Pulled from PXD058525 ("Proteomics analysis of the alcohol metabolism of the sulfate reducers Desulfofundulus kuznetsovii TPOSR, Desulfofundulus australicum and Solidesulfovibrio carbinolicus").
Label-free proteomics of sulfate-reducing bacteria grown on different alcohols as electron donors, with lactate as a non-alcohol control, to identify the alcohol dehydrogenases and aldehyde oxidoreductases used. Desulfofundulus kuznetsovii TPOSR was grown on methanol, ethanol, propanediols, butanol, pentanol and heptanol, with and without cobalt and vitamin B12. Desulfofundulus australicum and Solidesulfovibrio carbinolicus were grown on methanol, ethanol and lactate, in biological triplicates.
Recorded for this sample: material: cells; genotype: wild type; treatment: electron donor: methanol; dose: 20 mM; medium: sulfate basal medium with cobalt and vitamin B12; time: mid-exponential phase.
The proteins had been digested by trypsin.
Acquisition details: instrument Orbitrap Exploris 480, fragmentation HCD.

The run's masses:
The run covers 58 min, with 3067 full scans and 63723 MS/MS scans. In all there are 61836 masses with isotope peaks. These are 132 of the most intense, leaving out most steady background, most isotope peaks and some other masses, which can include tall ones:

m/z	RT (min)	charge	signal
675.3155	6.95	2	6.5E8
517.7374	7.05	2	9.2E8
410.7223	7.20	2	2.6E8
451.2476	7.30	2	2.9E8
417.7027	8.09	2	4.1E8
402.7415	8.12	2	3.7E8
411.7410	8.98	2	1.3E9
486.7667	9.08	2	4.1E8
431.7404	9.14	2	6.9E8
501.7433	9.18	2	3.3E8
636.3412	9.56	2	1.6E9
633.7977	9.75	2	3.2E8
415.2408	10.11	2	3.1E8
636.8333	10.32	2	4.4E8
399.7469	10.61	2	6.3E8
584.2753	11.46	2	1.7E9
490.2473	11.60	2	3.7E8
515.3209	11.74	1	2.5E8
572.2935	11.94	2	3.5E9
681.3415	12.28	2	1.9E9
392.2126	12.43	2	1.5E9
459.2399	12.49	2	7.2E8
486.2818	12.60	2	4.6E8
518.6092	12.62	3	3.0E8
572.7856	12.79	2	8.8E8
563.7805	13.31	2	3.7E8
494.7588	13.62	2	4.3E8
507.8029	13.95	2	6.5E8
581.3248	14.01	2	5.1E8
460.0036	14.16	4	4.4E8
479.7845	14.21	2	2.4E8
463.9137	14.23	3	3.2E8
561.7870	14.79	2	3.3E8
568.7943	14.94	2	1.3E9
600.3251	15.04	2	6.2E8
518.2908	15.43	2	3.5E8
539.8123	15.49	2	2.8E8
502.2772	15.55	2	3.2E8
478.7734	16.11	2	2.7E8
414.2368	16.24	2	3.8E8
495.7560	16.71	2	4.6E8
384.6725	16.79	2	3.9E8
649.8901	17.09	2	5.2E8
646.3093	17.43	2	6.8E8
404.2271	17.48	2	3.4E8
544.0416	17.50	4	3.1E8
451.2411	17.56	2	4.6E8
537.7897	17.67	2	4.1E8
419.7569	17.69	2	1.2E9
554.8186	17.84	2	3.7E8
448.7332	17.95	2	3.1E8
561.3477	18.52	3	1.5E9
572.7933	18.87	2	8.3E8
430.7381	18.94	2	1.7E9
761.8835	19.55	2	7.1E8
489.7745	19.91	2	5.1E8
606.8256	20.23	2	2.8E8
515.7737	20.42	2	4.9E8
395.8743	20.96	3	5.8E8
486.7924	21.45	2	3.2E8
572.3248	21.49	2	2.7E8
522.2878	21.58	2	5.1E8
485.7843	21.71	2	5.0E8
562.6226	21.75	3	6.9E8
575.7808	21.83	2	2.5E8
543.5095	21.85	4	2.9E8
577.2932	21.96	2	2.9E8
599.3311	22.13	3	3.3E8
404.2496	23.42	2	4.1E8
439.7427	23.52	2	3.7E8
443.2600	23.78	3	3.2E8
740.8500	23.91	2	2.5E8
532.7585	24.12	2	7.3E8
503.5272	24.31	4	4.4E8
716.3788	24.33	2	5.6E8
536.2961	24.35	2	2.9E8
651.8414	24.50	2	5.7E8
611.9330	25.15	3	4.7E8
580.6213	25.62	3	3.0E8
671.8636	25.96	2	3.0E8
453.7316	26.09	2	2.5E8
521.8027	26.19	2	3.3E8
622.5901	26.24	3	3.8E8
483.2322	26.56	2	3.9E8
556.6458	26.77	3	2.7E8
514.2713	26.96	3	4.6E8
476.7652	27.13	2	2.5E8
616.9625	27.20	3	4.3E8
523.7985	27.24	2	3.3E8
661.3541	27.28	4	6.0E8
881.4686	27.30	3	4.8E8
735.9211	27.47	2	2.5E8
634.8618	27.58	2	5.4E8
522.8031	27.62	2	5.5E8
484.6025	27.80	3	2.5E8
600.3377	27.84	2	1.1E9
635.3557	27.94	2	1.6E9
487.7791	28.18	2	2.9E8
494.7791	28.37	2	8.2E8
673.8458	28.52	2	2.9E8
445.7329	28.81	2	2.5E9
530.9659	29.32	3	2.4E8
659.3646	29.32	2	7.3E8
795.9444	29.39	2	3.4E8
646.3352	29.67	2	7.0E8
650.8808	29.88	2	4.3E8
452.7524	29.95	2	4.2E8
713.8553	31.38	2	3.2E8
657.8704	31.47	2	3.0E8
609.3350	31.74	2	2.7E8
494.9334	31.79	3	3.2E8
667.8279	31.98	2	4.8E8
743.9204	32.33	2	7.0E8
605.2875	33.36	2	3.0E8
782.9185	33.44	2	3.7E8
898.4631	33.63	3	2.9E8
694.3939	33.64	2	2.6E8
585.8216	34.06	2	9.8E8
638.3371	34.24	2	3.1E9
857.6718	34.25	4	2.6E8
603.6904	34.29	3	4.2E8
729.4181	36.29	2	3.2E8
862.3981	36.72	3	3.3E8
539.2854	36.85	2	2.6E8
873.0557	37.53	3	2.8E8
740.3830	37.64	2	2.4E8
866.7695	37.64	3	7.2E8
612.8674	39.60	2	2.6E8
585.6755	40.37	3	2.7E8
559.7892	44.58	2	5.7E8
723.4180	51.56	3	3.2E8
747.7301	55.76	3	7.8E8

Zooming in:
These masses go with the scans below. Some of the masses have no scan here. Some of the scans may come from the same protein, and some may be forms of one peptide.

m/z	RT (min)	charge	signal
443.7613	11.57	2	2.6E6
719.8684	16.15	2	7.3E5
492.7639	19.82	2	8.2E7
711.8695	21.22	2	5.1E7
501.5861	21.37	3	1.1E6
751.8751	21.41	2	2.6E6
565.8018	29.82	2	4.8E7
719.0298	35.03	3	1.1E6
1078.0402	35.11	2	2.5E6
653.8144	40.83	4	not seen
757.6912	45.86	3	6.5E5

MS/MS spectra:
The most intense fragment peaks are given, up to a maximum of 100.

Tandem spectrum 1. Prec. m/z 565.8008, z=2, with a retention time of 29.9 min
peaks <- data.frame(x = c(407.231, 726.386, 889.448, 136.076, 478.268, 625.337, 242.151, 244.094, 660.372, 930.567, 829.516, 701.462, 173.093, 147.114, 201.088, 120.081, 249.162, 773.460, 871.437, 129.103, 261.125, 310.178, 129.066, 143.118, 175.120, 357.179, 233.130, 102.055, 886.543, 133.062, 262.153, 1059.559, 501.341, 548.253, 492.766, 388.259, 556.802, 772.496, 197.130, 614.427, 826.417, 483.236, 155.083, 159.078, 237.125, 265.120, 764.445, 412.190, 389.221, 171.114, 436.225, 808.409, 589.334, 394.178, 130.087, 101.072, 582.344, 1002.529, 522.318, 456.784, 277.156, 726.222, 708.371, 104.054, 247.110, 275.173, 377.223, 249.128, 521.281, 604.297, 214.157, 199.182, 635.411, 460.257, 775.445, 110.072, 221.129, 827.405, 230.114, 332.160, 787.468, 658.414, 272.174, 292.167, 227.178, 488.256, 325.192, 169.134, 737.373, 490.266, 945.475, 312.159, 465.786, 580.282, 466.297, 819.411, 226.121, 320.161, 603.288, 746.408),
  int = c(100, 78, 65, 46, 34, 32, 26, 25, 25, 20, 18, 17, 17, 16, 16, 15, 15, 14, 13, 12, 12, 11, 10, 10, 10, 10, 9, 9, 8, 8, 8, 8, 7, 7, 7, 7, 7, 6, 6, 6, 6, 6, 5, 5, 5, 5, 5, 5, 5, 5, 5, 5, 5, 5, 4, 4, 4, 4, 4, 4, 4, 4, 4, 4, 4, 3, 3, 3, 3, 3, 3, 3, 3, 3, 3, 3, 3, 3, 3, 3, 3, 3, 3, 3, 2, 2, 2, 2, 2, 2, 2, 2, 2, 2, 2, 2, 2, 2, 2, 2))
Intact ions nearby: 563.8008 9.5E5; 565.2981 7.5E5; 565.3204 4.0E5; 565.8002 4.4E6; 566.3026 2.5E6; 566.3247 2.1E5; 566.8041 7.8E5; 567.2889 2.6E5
Assigned peaks: 147.114 y1 | 310.178 y2 | 407.231 y3 | 478.268 y4 | 625.337 y5 | 726.386 y6 | 889.448 y7 | 1002.529 y8 | 1059.559 y9 | 129.066 b2 | 242.151 b3 | 129.103 y1-H2O | 130.087 y1-NH3 | 292.167 y2-H2O | 389.221 y3-H2O | 460.257 y4-H2O | 708.371 y6-H2O | 871.437 y7-H2O | 436.225 y7-H2O++ | 492.766 y8-H2O++ | 521.281 y9-H2O++ | 488.256 b5-H2O | 101.072 a2 | 214.157 a3 | 143.118 int(GL-CO) | 171.114 int(GL) | 233.130 int(PY-CO) | 237.125 int(YT-CO) | 247.110 int(YT-H2O) | 249.162 int(LY-CO) | 261.125 int(PY) | 265.120 int(YT) | 277.156 int(LY) | 320.161 int(TFA) | 332.160 int(APY) | 394.178 int(YTF-H2O) | 412.190 int(YTF) | 120.081 imm. F | 136.076 imm. Y
Top hit: AGLYTFAPYK, high
From: OmpA-like domain-containing protein (C3Y92_01590, A0A4V0YQE3, Solidesulfovibrio carbinolicus)
Likely also present: DQLIAVIDSR/2 at m/z 565.32, with 175.120 y1 | 244.094 b2 | 262.153 y2 | 357.179 b3 | 490.266 y4 | 589.334 y5 | 660.372 y6 | 773.460 y7 | 886.543 y8

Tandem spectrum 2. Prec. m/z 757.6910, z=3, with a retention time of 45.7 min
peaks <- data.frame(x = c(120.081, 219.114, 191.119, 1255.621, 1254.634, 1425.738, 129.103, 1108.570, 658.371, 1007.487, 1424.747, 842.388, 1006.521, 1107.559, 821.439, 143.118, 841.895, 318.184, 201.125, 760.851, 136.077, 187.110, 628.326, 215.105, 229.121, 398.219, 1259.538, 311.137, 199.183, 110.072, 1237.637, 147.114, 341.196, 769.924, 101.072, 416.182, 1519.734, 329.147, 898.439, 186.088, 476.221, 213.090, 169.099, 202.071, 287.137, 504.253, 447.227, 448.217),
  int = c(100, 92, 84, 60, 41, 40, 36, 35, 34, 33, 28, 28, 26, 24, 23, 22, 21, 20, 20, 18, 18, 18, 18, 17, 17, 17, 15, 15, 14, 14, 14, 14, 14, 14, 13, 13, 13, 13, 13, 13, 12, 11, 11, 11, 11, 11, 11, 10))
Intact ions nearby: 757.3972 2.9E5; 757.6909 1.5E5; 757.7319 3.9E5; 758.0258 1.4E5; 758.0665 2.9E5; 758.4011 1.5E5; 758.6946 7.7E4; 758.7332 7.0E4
Assigned peaks: 147.114 y1 | 1259.538 y11 | 1519.734 y13 | 841.895 y14++ | 898.439 y15++ | 215.105 b2 | 329.147 b3 | 476.221 b4 | 129.103 y1-H2O | 311.137 b3-H2O | 187.110 a2 | 110.072 imm. H | 120.081 imm. F | 136.077 imm. Y
Top hit: VDNFIYFIDHSSSMAFSYK, fairly high
From: OmpA-like domain-containing protein (C3Y92_01590, A0A4V0YQE3, Solidesulfovibrio carbinolicus)
Likely also present: AFVETGQLGIFTNAYFLGGHK/3 at m/z 757.39, with 219.114 b2 | 318.184 b3 | 341.196 y3 | 398.219 y4 | 447.227 b4 | 658.371 y6 | 821.439 y7 | 1006.521 y9 | 1254.634 y11 | 1424.747 y13

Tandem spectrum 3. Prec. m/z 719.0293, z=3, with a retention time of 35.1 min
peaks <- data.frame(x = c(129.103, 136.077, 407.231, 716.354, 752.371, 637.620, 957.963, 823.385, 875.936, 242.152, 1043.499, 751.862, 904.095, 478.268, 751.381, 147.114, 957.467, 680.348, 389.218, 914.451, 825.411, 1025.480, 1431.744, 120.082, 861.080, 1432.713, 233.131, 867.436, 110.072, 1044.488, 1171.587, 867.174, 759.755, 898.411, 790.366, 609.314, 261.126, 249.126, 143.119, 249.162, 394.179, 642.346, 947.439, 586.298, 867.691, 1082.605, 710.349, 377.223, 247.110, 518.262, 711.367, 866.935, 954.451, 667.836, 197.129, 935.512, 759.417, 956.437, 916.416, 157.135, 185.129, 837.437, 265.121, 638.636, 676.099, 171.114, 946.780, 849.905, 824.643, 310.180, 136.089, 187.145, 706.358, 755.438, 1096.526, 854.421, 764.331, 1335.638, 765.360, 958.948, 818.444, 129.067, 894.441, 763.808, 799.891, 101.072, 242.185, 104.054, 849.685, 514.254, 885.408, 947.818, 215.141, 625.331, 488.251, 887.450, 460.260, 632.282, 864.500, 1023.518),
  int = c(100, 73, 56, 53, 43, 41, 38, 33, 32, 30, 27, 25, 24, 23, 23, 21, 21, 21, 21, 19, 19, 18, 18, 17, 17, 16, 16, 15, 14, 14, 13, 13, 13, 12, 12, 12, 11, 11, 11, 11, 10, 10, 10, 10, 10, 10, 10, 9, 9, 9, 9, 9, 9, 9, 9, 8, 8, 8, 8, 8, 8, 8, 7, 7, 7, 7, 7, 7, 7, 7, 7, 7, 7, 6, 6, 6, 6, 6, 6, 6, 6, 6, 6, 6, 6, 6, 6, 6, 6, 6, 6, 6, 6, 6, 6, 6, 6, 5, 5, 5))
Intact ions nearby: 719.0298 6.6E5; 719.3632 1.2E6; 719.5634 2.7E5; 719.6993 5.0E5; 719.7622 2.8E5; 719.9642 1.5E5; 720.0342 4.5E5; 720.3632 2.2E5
Compared with scan 1, this peptide measures about 1024.48 Da heavier. Shared peaks include scan 1's b2, b3, y1, y2, y3 and y4.
Assigned peaks: 147.114 y1 | 310.180 y2 | 407.231 y3 | 478.268 y4 | 609.314 y5 | 680.348 y6 | 751.381 y7 | 914.451 y8 | 1043.499 y9 | 1171.587 y10 | 586.298 y10++ | 667.836 y11++ | 716.354 y12++ | 825.411 y14++ | 875.936 y15++ | 957.467 y16++ | 129.067 b2 | 242.152 b3 | 129.103 y1-H2O | 389.218 y3-H2O | 460.260 y4-H2O | 1025.480 y9-H2O | 866.935 y15-H2O++ | 488.251 b5-H2O | 706.358 b7-H2O | 101.072 a2 | 518.262 int(PYKE) | 752.371 int(PYKEYA) | 104.054 imm. M | 120.082 imm. F | 136.077 imm. Y | 867.436 y15-H2O++ 13C | 957.963 y16++ 13C
Top hit: AGLYTFAPYKEYAAMAPYK, high
From: OmpA-like domain-containing protein (C3Y92_01590, A0A4V0YQE3, Solidesulfovibrio carbinolicus)

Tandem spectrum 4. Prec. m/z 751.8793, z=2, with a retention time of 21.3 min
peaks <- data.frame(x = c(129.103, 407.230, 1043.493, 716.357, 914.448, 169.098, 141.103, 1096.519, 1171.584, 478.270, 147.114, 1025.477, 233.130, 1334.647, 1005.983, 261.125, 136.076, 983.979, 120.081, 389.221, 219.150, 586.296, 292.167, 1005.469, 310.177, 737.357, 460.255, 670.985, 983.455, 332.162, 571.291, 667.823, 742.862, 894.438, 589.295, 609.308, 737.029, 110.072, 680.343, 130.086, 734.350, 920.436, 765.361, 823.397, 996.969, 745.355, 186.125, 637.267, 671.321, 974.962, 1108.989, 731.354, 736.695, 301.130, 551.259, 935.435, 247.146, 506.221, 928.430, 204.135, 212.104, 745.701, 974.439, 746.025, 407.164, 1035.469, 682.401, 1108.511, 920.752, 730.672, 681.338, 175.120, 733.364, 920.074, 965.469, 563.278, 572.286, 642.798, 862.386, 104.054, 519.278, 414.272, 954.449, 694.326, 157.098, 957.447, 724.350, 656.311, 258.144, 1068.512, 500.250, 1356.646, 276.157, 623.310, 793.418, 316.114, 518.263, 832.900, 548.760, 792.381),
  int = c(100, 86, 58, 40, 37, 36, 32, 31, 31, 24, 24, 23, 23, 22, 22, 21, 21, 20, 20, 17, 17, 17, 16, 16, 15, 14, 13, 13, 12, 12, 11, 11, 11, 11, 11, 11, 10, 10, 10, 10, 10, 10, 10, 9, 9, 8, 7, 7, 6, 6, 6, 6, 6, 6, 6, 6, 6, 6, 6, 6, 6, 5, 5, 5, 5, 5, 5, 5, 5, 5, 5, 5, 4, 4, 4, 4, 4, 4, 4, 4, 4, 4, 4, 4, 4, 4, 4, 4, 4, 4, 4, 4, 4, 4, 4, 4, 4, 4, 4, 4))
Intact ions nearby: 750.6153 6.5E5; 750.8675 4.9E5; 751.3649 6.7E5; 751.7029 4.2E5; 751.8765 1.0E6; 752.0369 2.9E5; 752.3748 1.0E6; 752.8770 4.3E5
Compared with scan 3, the neutral mass is about 652.32 Da lighter. Shared peaks include that scan's y5, y6, y8, y9, y10, y10++, y11++ and y12++.
Assigned peaks: 147.114 y1 | 310.177 y2 | 407.230 y3 | 478.270 y4 | 609.308 y5 | 680.343 y6 | 914.448 y8 | 1043.493 y9 | 1171.584 y10 | 586.296 y10++ | 1334.647 y11 | 667.823 y11++ | 716.357 y12++ | 169.098 b2 | 332.162 b3 | 460.255 b4 | 589.295 b5 | 823.397 b7 | 894.438 b8 | 1025.477 b9 | 1096.519 b10 | 548.760 b10++ | 1356.646 b12 | 129.103 y1-H2O | 130.086 y1-NH3 | 292.167 y2-H2O | 389.221 y3-H2O | 571.291 b5-H2O | 734.350 b6-H2O | 141.103 a2 | 742.862 prec-H2O++ | 233.130 int(PY-CO) | 258.144 int(KE) | 261.125 int(PY) | 518.263 int(PYKE) | 104.054 imm. M | 136.076 imm. Y
Top hit: APYKEYAAMAPYK, high
From: OmpA-like domain-containing protein (C3Y92_01590, A0A4V0YQE3, Solidesulfovibrio carbinolicus)

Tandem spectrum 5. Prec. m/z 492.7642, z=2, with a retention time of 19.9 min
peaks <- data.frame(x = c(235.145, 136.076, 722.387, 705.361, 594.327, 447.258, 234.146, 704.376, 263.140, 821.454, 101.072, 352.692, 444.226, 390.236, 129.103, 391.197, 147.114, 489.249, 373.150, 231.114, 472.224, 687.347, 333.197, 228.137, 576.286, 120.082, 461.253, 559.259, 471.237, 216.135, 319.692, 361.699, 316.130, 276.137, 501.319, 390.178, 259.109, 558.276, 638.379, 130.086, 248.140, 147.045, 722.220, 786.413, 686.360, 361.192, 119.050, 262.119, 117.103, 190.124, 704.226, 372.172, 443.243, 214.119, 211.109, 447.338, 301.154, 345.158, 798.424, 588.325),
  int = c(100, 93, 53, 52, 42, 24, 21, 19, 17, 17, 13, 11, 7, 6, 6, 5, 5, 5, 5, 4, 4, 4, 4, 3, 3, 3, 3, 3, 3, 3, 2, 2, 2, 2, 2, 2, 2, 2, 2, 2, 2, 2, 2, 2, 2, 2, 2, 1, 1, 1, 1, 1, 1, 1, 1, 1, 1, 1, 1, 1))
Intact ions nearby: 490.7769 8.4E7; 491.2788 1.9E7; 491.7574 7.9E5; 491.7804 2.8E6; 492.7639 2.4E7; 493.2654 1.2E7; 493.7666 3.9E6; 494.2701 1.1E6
Assigned peaks: 147.114 y1 | 234.146 y2 | 390.236 y4 | 447.258 y5 | 594.327 y6 | 722.387 y7 | 361.699 y7++ | 821.454 y8 | 263.140 b2 | 391.197 b3 | 129.103 y1-H2O | 130.086 y1-NH3 | 216.135 y2-H2O | 704.376 y7-H2O | 705.361 y7-NH3 | 352.692 y7-H2O++ | 235.145 a2 | 214.119 int(GGV) | 228.137 int(VQ) | 248.140 int(QF-CO) | 262.119 int(FGG) | 276.137 int(QF) | 301.154 int(GGVS) | 361.192 int(FGGV) | 390.178 int(QFGG) | 101.072 imm. Q | 120.082 imm. F | 136.076 imm. Y
Top hit: YVQFGGVSK, high
From: OmpA-like domain-containing protein (C3Y92_01590, A0A4V0YQE3, Solidesulfovibrio carbinolicus)

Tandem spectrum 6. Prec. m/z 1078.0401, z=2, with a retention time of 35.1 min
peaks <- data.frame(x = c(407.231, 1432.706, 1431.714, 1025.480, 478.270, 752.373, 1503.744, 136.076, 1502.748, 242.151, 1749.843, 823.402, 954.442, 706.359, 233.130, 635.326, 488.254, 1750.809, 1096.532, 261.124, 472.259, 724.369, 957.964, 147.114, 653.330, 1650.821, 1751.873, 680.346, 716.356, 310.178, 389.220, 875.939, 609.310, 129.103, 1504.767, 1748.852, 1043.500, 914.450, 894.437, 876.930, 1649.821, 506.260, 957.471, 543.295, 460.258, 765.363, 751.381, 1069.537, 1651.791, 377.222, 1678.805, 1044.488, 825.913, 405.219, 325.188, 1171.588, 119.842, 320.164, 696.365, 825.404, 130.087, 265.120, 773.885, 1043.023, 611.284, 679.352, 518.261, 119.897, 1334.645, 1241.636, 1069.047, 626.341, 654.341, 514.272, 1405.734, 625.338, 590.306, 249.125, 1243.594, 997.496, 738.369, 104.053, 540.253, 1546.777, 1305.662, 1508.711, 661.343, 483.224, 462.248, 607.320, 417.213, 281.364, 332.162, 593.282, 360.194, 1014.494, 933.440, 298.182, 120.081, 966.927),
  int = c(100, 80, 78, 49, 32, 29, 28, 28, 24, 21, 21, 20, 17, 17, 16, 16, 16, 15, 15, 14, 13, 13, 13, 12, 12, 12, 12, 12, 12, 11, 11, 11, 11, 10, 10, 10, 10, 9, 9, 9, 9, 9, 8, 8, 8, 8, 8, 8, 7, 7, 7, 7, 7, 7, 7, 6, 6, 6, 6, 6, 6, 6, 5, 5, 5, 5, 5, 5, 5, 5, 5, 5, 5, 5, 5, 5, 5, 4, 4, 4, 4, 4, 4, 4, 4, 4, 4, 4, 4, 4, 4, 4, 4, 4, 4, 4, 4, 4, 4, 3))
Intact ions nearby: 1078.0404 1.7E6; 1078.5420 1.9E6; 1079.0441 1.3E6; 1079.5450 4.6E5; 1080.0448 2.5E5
Same neutral mass as scan 3, at another charge and at about the same time. Shared peaks include that scan's y7, y8, y9, y10, y12++, y14++, y15++ and y16++.
Assigned peaks: 147.114 y1 | 310.178 y2 | 407.231 y3 | 478.270 y4 | 609.310 y5 | 680.346 y6 | 751.381 y7 | 914.450 y8 | 1043.500 y9 | 1171.588 y10 | 1334.645 y11 | 1431.714 y12 | 716.356 y12++ | 1502.748 y13 | 1649.821 y14 | 825.404 y14++ | 875.939 y15++ | 957.471 y16++ | 242.151 b3 | 405.219 b4 | 506.260 b5 | 653.330 b6 | 724.369 b7 | 1241.636 b11 | 738.369 b13++ | 1546.777 b14 | 773.885 b14++ | 1748.852 b16 | 129.103 y1-H2O | 130.087 y1-NH3 | 389.220 y3-H2O | 460.258 y4-H2O | 1025.480 y9-H2O | 488.254 b5-H2O | 635.326 b6-H2O | 706.359 b7-H2O | 765.363 b14-NH3++ | 377.222 a4 | 625.338 a6 | 1069.047 prec-H2O++ | 1069.537 prec-NH3++ | 233.130 int(PY-CO) | 249.125 int(TF) | 261.124 int(PY) | 265.120 int(YT) | 320.164 int(TFA) | 332.162 int(APY) | 417.213 int(TFAP) | 483.224 int(YTFA) | 518.261 int(PYKE) | 104.053 imm. M | 120.081 imm. F | 136.076 imm. Y | 825.913 y14++ 13C | 957.964 y16++ 13C | 1432.706 y12 13C | 1503.744 y13 13C | 1650.821 y14 13C | 1749.843 b16 13C
Top hit: AGLYTFAPYKEYAAMAPYK, high
From: OmpA-like domain-containing protein (C3Y92_01590, A0A4V0YQE3, Solidesulfovibrio carbinolicus)

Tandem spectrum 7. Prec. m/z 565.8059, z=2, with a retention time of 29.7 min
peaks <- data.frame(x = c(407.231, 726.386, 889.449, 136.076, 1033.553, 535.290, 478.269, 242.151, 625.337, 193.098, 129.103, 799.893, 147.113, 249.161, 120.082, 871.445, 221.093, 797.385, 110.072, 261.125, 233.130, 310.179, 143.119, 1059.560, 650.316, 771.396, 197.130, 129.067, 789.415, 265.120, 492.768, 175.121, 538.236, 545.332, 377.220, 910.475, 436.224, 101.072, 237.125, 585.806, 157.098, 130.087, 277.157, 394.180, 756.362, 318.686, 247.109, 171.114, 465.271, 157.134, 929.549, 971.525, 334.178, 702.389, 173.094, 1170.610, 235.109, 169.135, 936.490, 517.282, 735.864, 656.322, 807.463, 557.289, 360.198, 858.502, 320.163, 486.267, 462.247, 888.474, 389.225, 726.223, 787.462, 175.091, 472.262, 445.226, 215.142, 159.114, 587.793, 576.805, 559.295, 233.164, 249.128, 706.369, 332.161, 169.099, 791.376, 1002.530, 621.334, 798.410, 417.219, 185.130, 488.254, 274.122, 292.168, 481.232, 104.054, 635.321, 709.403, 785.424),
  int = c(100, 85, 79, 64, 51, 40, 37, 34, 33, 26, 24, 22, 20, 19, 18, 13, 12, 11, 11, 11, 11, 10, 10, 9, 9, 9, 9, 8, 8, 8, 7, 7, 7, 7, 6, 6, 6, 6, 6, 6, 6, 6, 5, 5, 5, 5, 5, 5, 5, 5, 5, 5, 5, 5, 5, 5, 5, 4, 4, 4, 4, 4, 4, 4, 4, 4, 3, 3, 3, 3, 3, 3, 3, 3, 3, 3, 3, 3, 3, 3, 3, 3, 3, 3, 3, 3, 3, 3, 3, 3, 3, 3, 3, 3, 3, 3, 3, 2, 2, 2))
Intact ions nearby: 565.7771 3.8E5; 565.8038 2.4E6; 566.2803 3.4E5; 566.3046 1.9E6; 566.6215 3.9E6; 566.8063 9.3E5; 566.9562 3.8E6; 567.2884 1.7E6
The same precursor as scan 1 and at about the same time. Recurring here: scan 1's y2, y3, y4, y5, y6, y7, y8 and y9.
Assigned peaks: 147.113 y1 | 310.179 y2 | 407.231 y3 | 478.269 y4 | 625.337 y5 | 726.386 y6 | 889.449 y7 | 445.226 y7++ | 1002.530 y8 | 1059.560 y9 | 129.067 b2 | 242.151 b3 | 129.103 y1-H2O | 130.087 y1-NH3 | 292.168 y2-H2O | 871.445 y7-H2O | 436.224 y7-H2O++ | 492.768 y8-H2O++ | 488.254 b5-H2O | 635.321 b6-H2O | 101.072 a2 | 557.289 prec-NH3++ | 143.119 int(GL-CO) | 169.099 int(AP) | 171.114 int(GL) | 233.130 int(PY-CO) | 237.125 int(YT-CO) | 247.109 int(YT-H2O) | 249.161 int(LY-CO) | 261.125 int(PY) | 265.120 int(YT) | 277.157 int(LY) | 320.163 int(TFA) | 332.161 int(APY) | 120.082 imm. F | 136.076 imm. Y
Top hit: AGLYTFAPYK, fairly high
From: OmpA-like domain-containing protein (C3Y92_01590, A0A4V0YQE3, Solidesulfovibrio carbinolicus)
Likely also present: GYLFDPGYAK/2 at m/z 565.78, with 221.093 b2 | 334.178 b3 | 535.290 y5 | 650.316 y6 | 797.385 y7 | 910.475 y8

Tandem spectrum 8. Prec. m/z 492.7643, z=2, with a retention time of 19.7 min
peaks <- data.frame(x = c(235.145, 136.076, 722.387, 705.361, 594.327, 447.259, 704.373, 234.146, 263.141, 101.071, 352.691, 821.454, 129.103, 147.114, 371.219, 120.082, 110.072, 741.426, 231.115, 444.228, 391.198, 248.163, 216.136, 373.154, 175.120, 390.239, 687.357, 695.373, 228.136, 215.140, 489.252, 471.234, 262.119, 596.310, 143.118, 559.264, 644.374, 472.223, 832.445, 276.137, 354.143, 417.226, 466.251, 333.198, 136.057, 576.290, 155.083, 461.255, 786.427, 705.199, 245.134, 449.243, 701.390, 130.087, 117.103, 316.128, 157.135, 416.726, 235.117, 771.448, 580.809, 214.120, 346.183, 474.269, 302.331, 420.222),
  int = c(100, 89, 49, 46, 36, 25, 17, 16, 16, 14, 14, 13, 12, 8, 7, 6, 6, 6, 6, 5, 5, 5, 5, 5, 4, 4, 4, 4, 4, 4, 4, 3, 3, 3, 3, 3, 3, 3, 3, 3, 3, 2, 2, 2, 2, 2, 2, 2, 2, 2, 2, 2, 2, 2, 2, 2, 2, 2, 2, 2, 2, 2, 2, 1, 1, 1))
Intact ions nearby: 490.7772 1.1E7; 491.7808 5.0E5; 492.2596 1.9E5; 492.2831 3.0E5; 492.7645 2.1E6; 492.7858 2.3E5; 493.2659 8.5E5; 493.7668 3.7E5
The same precursor as scan 5 and at about the same time. Shared peaks include scan 5's b3, y1, y2, y4, y5, y6, y7 and y8.
Assigned peaks: 147.114 y1 | 234.146 y2 | 390.239 y4 | 447.259 y5 | 594.327 y6 | 722.387 y7 | 821.454 y8 | 263.141 b2 | 391.198 b3 | 129.103 y1-H2O | 130.087 y1-NH3 | 216.136 y2-H2O | 704.373 y7-H2O | 705.361 y7-NH3 | 352.691 y7-H2O++ | 235.145 a2 | 214.120 int(GGV) | 228.136 int(VQ) | 262.119 int(FGG) | 276.137 int(QF) | 101.071 imm. Q | 120.082 imm. F | 136.076 imm. Y
Top hit: YVQFGGVSK, high
From: OmpA-like domain-containing protein (C3Y92_01590, A0A4V0YQE3, Solidesulfovibrio carbinolicus)

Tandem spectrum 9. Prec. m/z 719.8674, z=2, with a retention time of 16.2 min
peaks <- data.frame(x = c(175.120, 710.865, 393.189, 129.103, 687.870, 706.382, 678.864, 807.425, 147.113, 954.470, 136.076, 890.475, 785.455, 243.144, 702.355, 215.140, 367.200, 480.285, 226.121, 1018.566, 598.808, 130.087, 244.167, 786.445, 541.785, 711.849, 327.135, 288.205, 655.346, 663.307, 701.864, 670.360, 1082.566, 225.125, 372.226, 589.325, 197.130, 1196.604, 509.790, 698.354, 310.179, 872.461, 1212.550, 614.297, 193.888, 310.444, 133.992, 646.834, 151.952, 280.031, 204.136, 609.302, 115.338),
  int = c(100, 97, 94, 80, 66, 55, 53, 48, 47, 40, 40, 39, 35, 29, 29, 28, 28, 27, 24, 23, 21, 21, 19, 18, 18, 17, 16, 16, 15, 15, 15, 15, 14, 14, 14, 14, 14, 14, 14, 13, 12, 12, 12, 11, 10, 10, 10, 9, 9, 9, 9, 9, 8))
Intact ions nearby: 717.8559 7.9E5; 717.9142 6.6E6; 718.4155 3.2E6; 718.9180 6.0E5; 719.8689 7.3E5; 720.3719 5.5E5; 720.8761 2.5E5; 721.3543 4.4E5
Assigned peaks: 147.113 y1 | 310.179 y2 | 367.200 y3 | 480.285 y4 | 706.382 y6 | 807.425 y7 | 954.470 y8 | 1082.566 y9 | 541.785 y9++ | 1196.604 y10 | 598.808 y10++ | 655.346 y11++ | 129.103 y1-H2O | 130.087 y1-NH3 | 1018.566 y9-CH4SO | 646.834 y11-NH3++ | 225.125 b2-H2O | 614.297 b5-H2O | 215.140 a2 | 687.870 prec-CH4SO++ | 710.865 prec-H2O++ | 136.076 imm. Y
Top hit: ELNKM(ox)TPELGYK, high
From: OmpA-like domain-containing protein (C3Y92_01590, A0A4V0YQE3, Solidesulfovibrio carbinolicus)

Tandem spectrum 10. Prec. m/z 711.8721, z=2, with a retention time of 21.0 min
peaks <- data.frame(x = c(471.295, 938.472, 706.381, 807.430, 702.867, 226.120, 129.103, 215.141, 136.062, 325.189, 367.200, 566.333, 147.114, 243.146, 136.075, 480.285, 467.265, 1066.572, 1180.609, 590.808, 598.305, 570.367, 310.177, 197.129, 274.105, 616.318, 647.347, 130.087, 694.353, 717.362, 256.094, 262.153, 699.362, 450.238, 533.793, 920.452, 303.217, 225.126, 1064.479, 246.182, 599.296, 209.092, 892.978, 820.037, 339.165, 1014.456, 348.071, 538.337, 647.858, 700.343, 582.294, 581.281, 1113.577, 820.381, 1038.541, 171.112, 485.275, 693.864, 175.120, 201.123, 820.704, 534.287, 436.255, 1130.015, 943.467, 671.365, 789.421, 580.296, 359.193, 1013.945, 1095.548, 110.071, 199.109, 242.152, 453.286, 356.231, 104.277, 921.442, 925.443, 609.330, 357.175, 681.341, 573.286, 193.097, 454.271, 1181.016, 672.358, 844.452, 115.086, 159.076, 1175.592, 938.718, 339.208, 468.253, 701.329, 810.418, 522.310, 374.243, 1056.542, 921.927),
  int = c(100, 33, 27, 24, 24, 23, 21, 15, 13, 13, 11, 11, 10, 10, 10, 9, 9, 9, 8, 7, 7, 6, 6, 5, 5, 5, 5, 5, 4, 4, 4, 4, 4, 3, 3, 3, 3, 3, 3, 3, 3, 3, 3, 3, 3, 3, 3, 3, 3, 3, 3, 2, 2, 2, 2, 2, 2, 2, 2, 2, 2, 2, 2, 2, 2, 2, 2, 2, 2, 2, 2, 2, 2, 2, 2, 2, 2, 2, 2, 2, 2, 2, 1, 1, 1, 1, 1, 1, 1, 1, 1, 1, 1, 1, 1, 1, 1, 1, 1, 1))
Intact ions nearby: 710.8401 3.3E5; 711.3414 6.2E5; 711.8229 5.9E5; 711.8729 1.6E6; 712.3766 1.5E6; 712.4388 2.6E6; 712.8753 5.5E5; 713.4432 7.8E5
Compared with scan 9, this peptide measures about 15.99 Da lighter. Recurring here: that scan's y1, y2, y3, y4, y6 and y7. Moved by the same mass, divided by the ion's charge: scan 9's y8 to 938.472, y9 to 1066.572, y9++ to 533.793, y10 to 1180.609, y10++ to 590.808.
Assigned peaks: 147.114 y1 | 310.177 y2 | 367.200 y3 | 480.285 y4 | 609.330 y5 | 706.381 y6 | 807.430 y7 | 938.472 y8 | 1066.572 y9 | 533.793 y9++ | 1180.609 y10 | 590.808 y10++ | 647.347 y11++ | 357.175 b3 | 485.275 b4 | 616.318 b5 | 717.362 b6 | 943.467 b8 | 1056.542 b9 | 1113.577 b10 | 129.103 y1-H2O | 130.087 y1-NH3 | 789.421 y7-H2O | 920.452 y8-H2O | 921.442 y8-NH3 | 582.294 y10-NH3++ | 225.126 b2-H2O | 339.165 b3-H2O | 467.265 b4-H2O | 468.253 b4-NH3 | 598.305 b5-H2O | 599.296 b5-NH3 | 699.362 b6-H2O | 700.343 b6-NH3 | 925.443 b8-H2O | 1038.541 b9-H2O | 1095.548 b10-H2O | 215.141 a2 | 702.867 prec-H2O++ | 171.112 int(LG) | 199.109 int(TP) | 243.146 int(NK) | 356.231 int(LNK) | 136.075 imm. Y
Top hit: ELNKMTPELGYK, high
From: OmpA-like domain-containing protein (C3Y92_01590, A0A4V0YQE3, Solidesulfovibrio carbinolicus)

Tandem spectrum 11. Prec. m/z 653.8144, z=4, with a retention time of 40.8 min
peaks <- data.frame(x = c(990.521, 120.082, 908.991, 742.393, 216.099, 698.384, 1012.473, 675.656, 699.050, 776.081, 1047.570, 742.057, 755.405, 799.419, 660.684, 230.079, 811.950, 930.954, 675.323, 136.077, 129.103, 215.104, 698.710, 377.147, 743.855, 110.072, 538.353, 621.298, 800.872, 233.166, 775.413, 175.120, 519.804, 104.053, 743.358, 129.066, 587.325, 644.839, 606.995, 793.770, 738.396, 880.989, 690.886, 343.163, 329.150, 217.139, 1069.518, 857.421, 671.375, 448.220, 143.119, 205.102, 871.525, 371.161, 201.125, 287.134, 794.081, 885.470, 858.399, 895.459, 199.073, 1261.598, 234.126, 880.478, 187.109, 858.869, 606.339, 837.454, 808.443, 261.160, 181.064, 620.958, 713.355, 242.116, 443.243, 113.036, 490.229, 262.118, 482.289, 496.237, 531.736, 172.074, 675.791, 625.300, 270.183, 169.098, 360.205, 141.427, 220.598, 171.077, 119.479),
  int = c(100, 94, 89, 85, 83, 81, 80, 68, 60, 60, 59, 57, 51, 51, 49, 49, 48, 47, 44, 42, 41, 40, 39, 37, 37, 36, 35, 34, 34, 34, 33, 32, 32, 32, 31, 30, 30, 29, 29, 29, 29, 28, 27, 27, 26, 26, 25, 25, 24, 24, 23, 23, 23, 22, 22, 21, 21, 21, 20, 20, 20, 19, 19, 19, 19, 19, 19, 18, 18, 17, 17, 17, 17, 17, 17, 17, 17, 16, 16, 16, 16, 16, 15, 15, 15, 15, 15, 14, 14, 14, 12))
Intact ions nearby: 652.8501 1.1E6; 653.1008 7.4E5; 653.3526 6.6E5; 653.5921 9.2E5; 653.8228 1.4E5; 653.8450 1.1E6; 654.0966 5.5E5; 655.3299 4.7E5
Compared with scan 2, this peptide measures about 341.18 Da heavier. Recurring here: that scan's b2 and b3. Shifted by that mass, divided by the ion's charge: that scan's y14++ to 1012.473 (y17++ here).
Assigned peaks: 175.120 y1 | 360.205 y3 | 738.396 y6 | 885.470 y7 | 443.243 y7++ | 1261.598 y11 | 743.358 y13++ | 800.872 y14++ | 857.421 y15++ | 930.954 y16++ | 620.958 y16+++ | 1012.473 y17++ | 675.323 y17+++ | 215.104 b2 | 329.150 b3 | 1069.518 y9-H2O | 187.109 a2 | 377.147 int(DNF) | 104.053 imm. M | 110.072 imm. H | 120.082 imm. F | 136.077 imm. Y | 621.298 y16+++ 13C | 675.656 y17+++ 13C | 743.855 y13++ 13C
Top hit: VDNFIYFIDHSSSMAFSYKGQR, high
From: OmpA-like domain-containing protein (C3Y92_01590, A0A4V0YQE3, Solidesulfovibrio carbinolicus)

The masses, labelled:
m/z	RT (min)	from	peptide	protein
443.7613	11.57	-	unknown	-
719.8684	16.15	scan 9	ELNKM(ox)TPELGYK	OmpA-like domain-containing protein (A0A4V0YQE3)
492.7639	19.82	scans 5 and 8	YVQFGGVSK	OmpA-like domain-containing protein (A0A4V0YQE3)
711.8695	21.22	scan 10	ELNKMTPELGYK	OmpA-like domain-containing protein (A0A4V0YQE3)
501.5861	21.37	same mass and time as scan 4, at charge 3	APYKEYAAMAPYK	OmpA-like domain-containing protein (A0A4V0YQE3)
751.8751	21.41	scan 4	APYKEYAAMAPYK	OmpA-like domain-containing protein (A0A4V0YQE3)
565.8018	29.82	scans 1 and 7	AGLYTFAPYK	OmpA-like domain-containing protein (A0A4V0YQE3)
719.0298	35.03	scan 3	AGLYTFAPYKEYAAMAPYK	OmpA-like domain-containing protein (A0A4V0YQE3)
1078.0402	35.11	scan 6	AGLYTFAPYKEYAAMAPYK	OmpA-like domain-containing protein (A0A4V0YQE3)
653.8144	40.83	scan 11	VDNFIYFIDHSSSMAFSYKGQR	OmpA-like domain-containing protein (A0A4V0YQE3)
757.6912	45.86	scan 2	VDNFIYFIDHSSSMAFSYK	OmpA-like domain-containing protein (A0A4V0YQE3)

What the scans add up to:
- Scans 1, 2, 3, 4, 5, 6, 7, 8, 9, 10 and 11: 7 peptides of OmpA-like domain-containing protein (C3Y92_01590, A0A4V0YQE3, Solidesulfovibrio carbinolicus). These scans cover residues 32-62 and 72-102 of its 345 residues.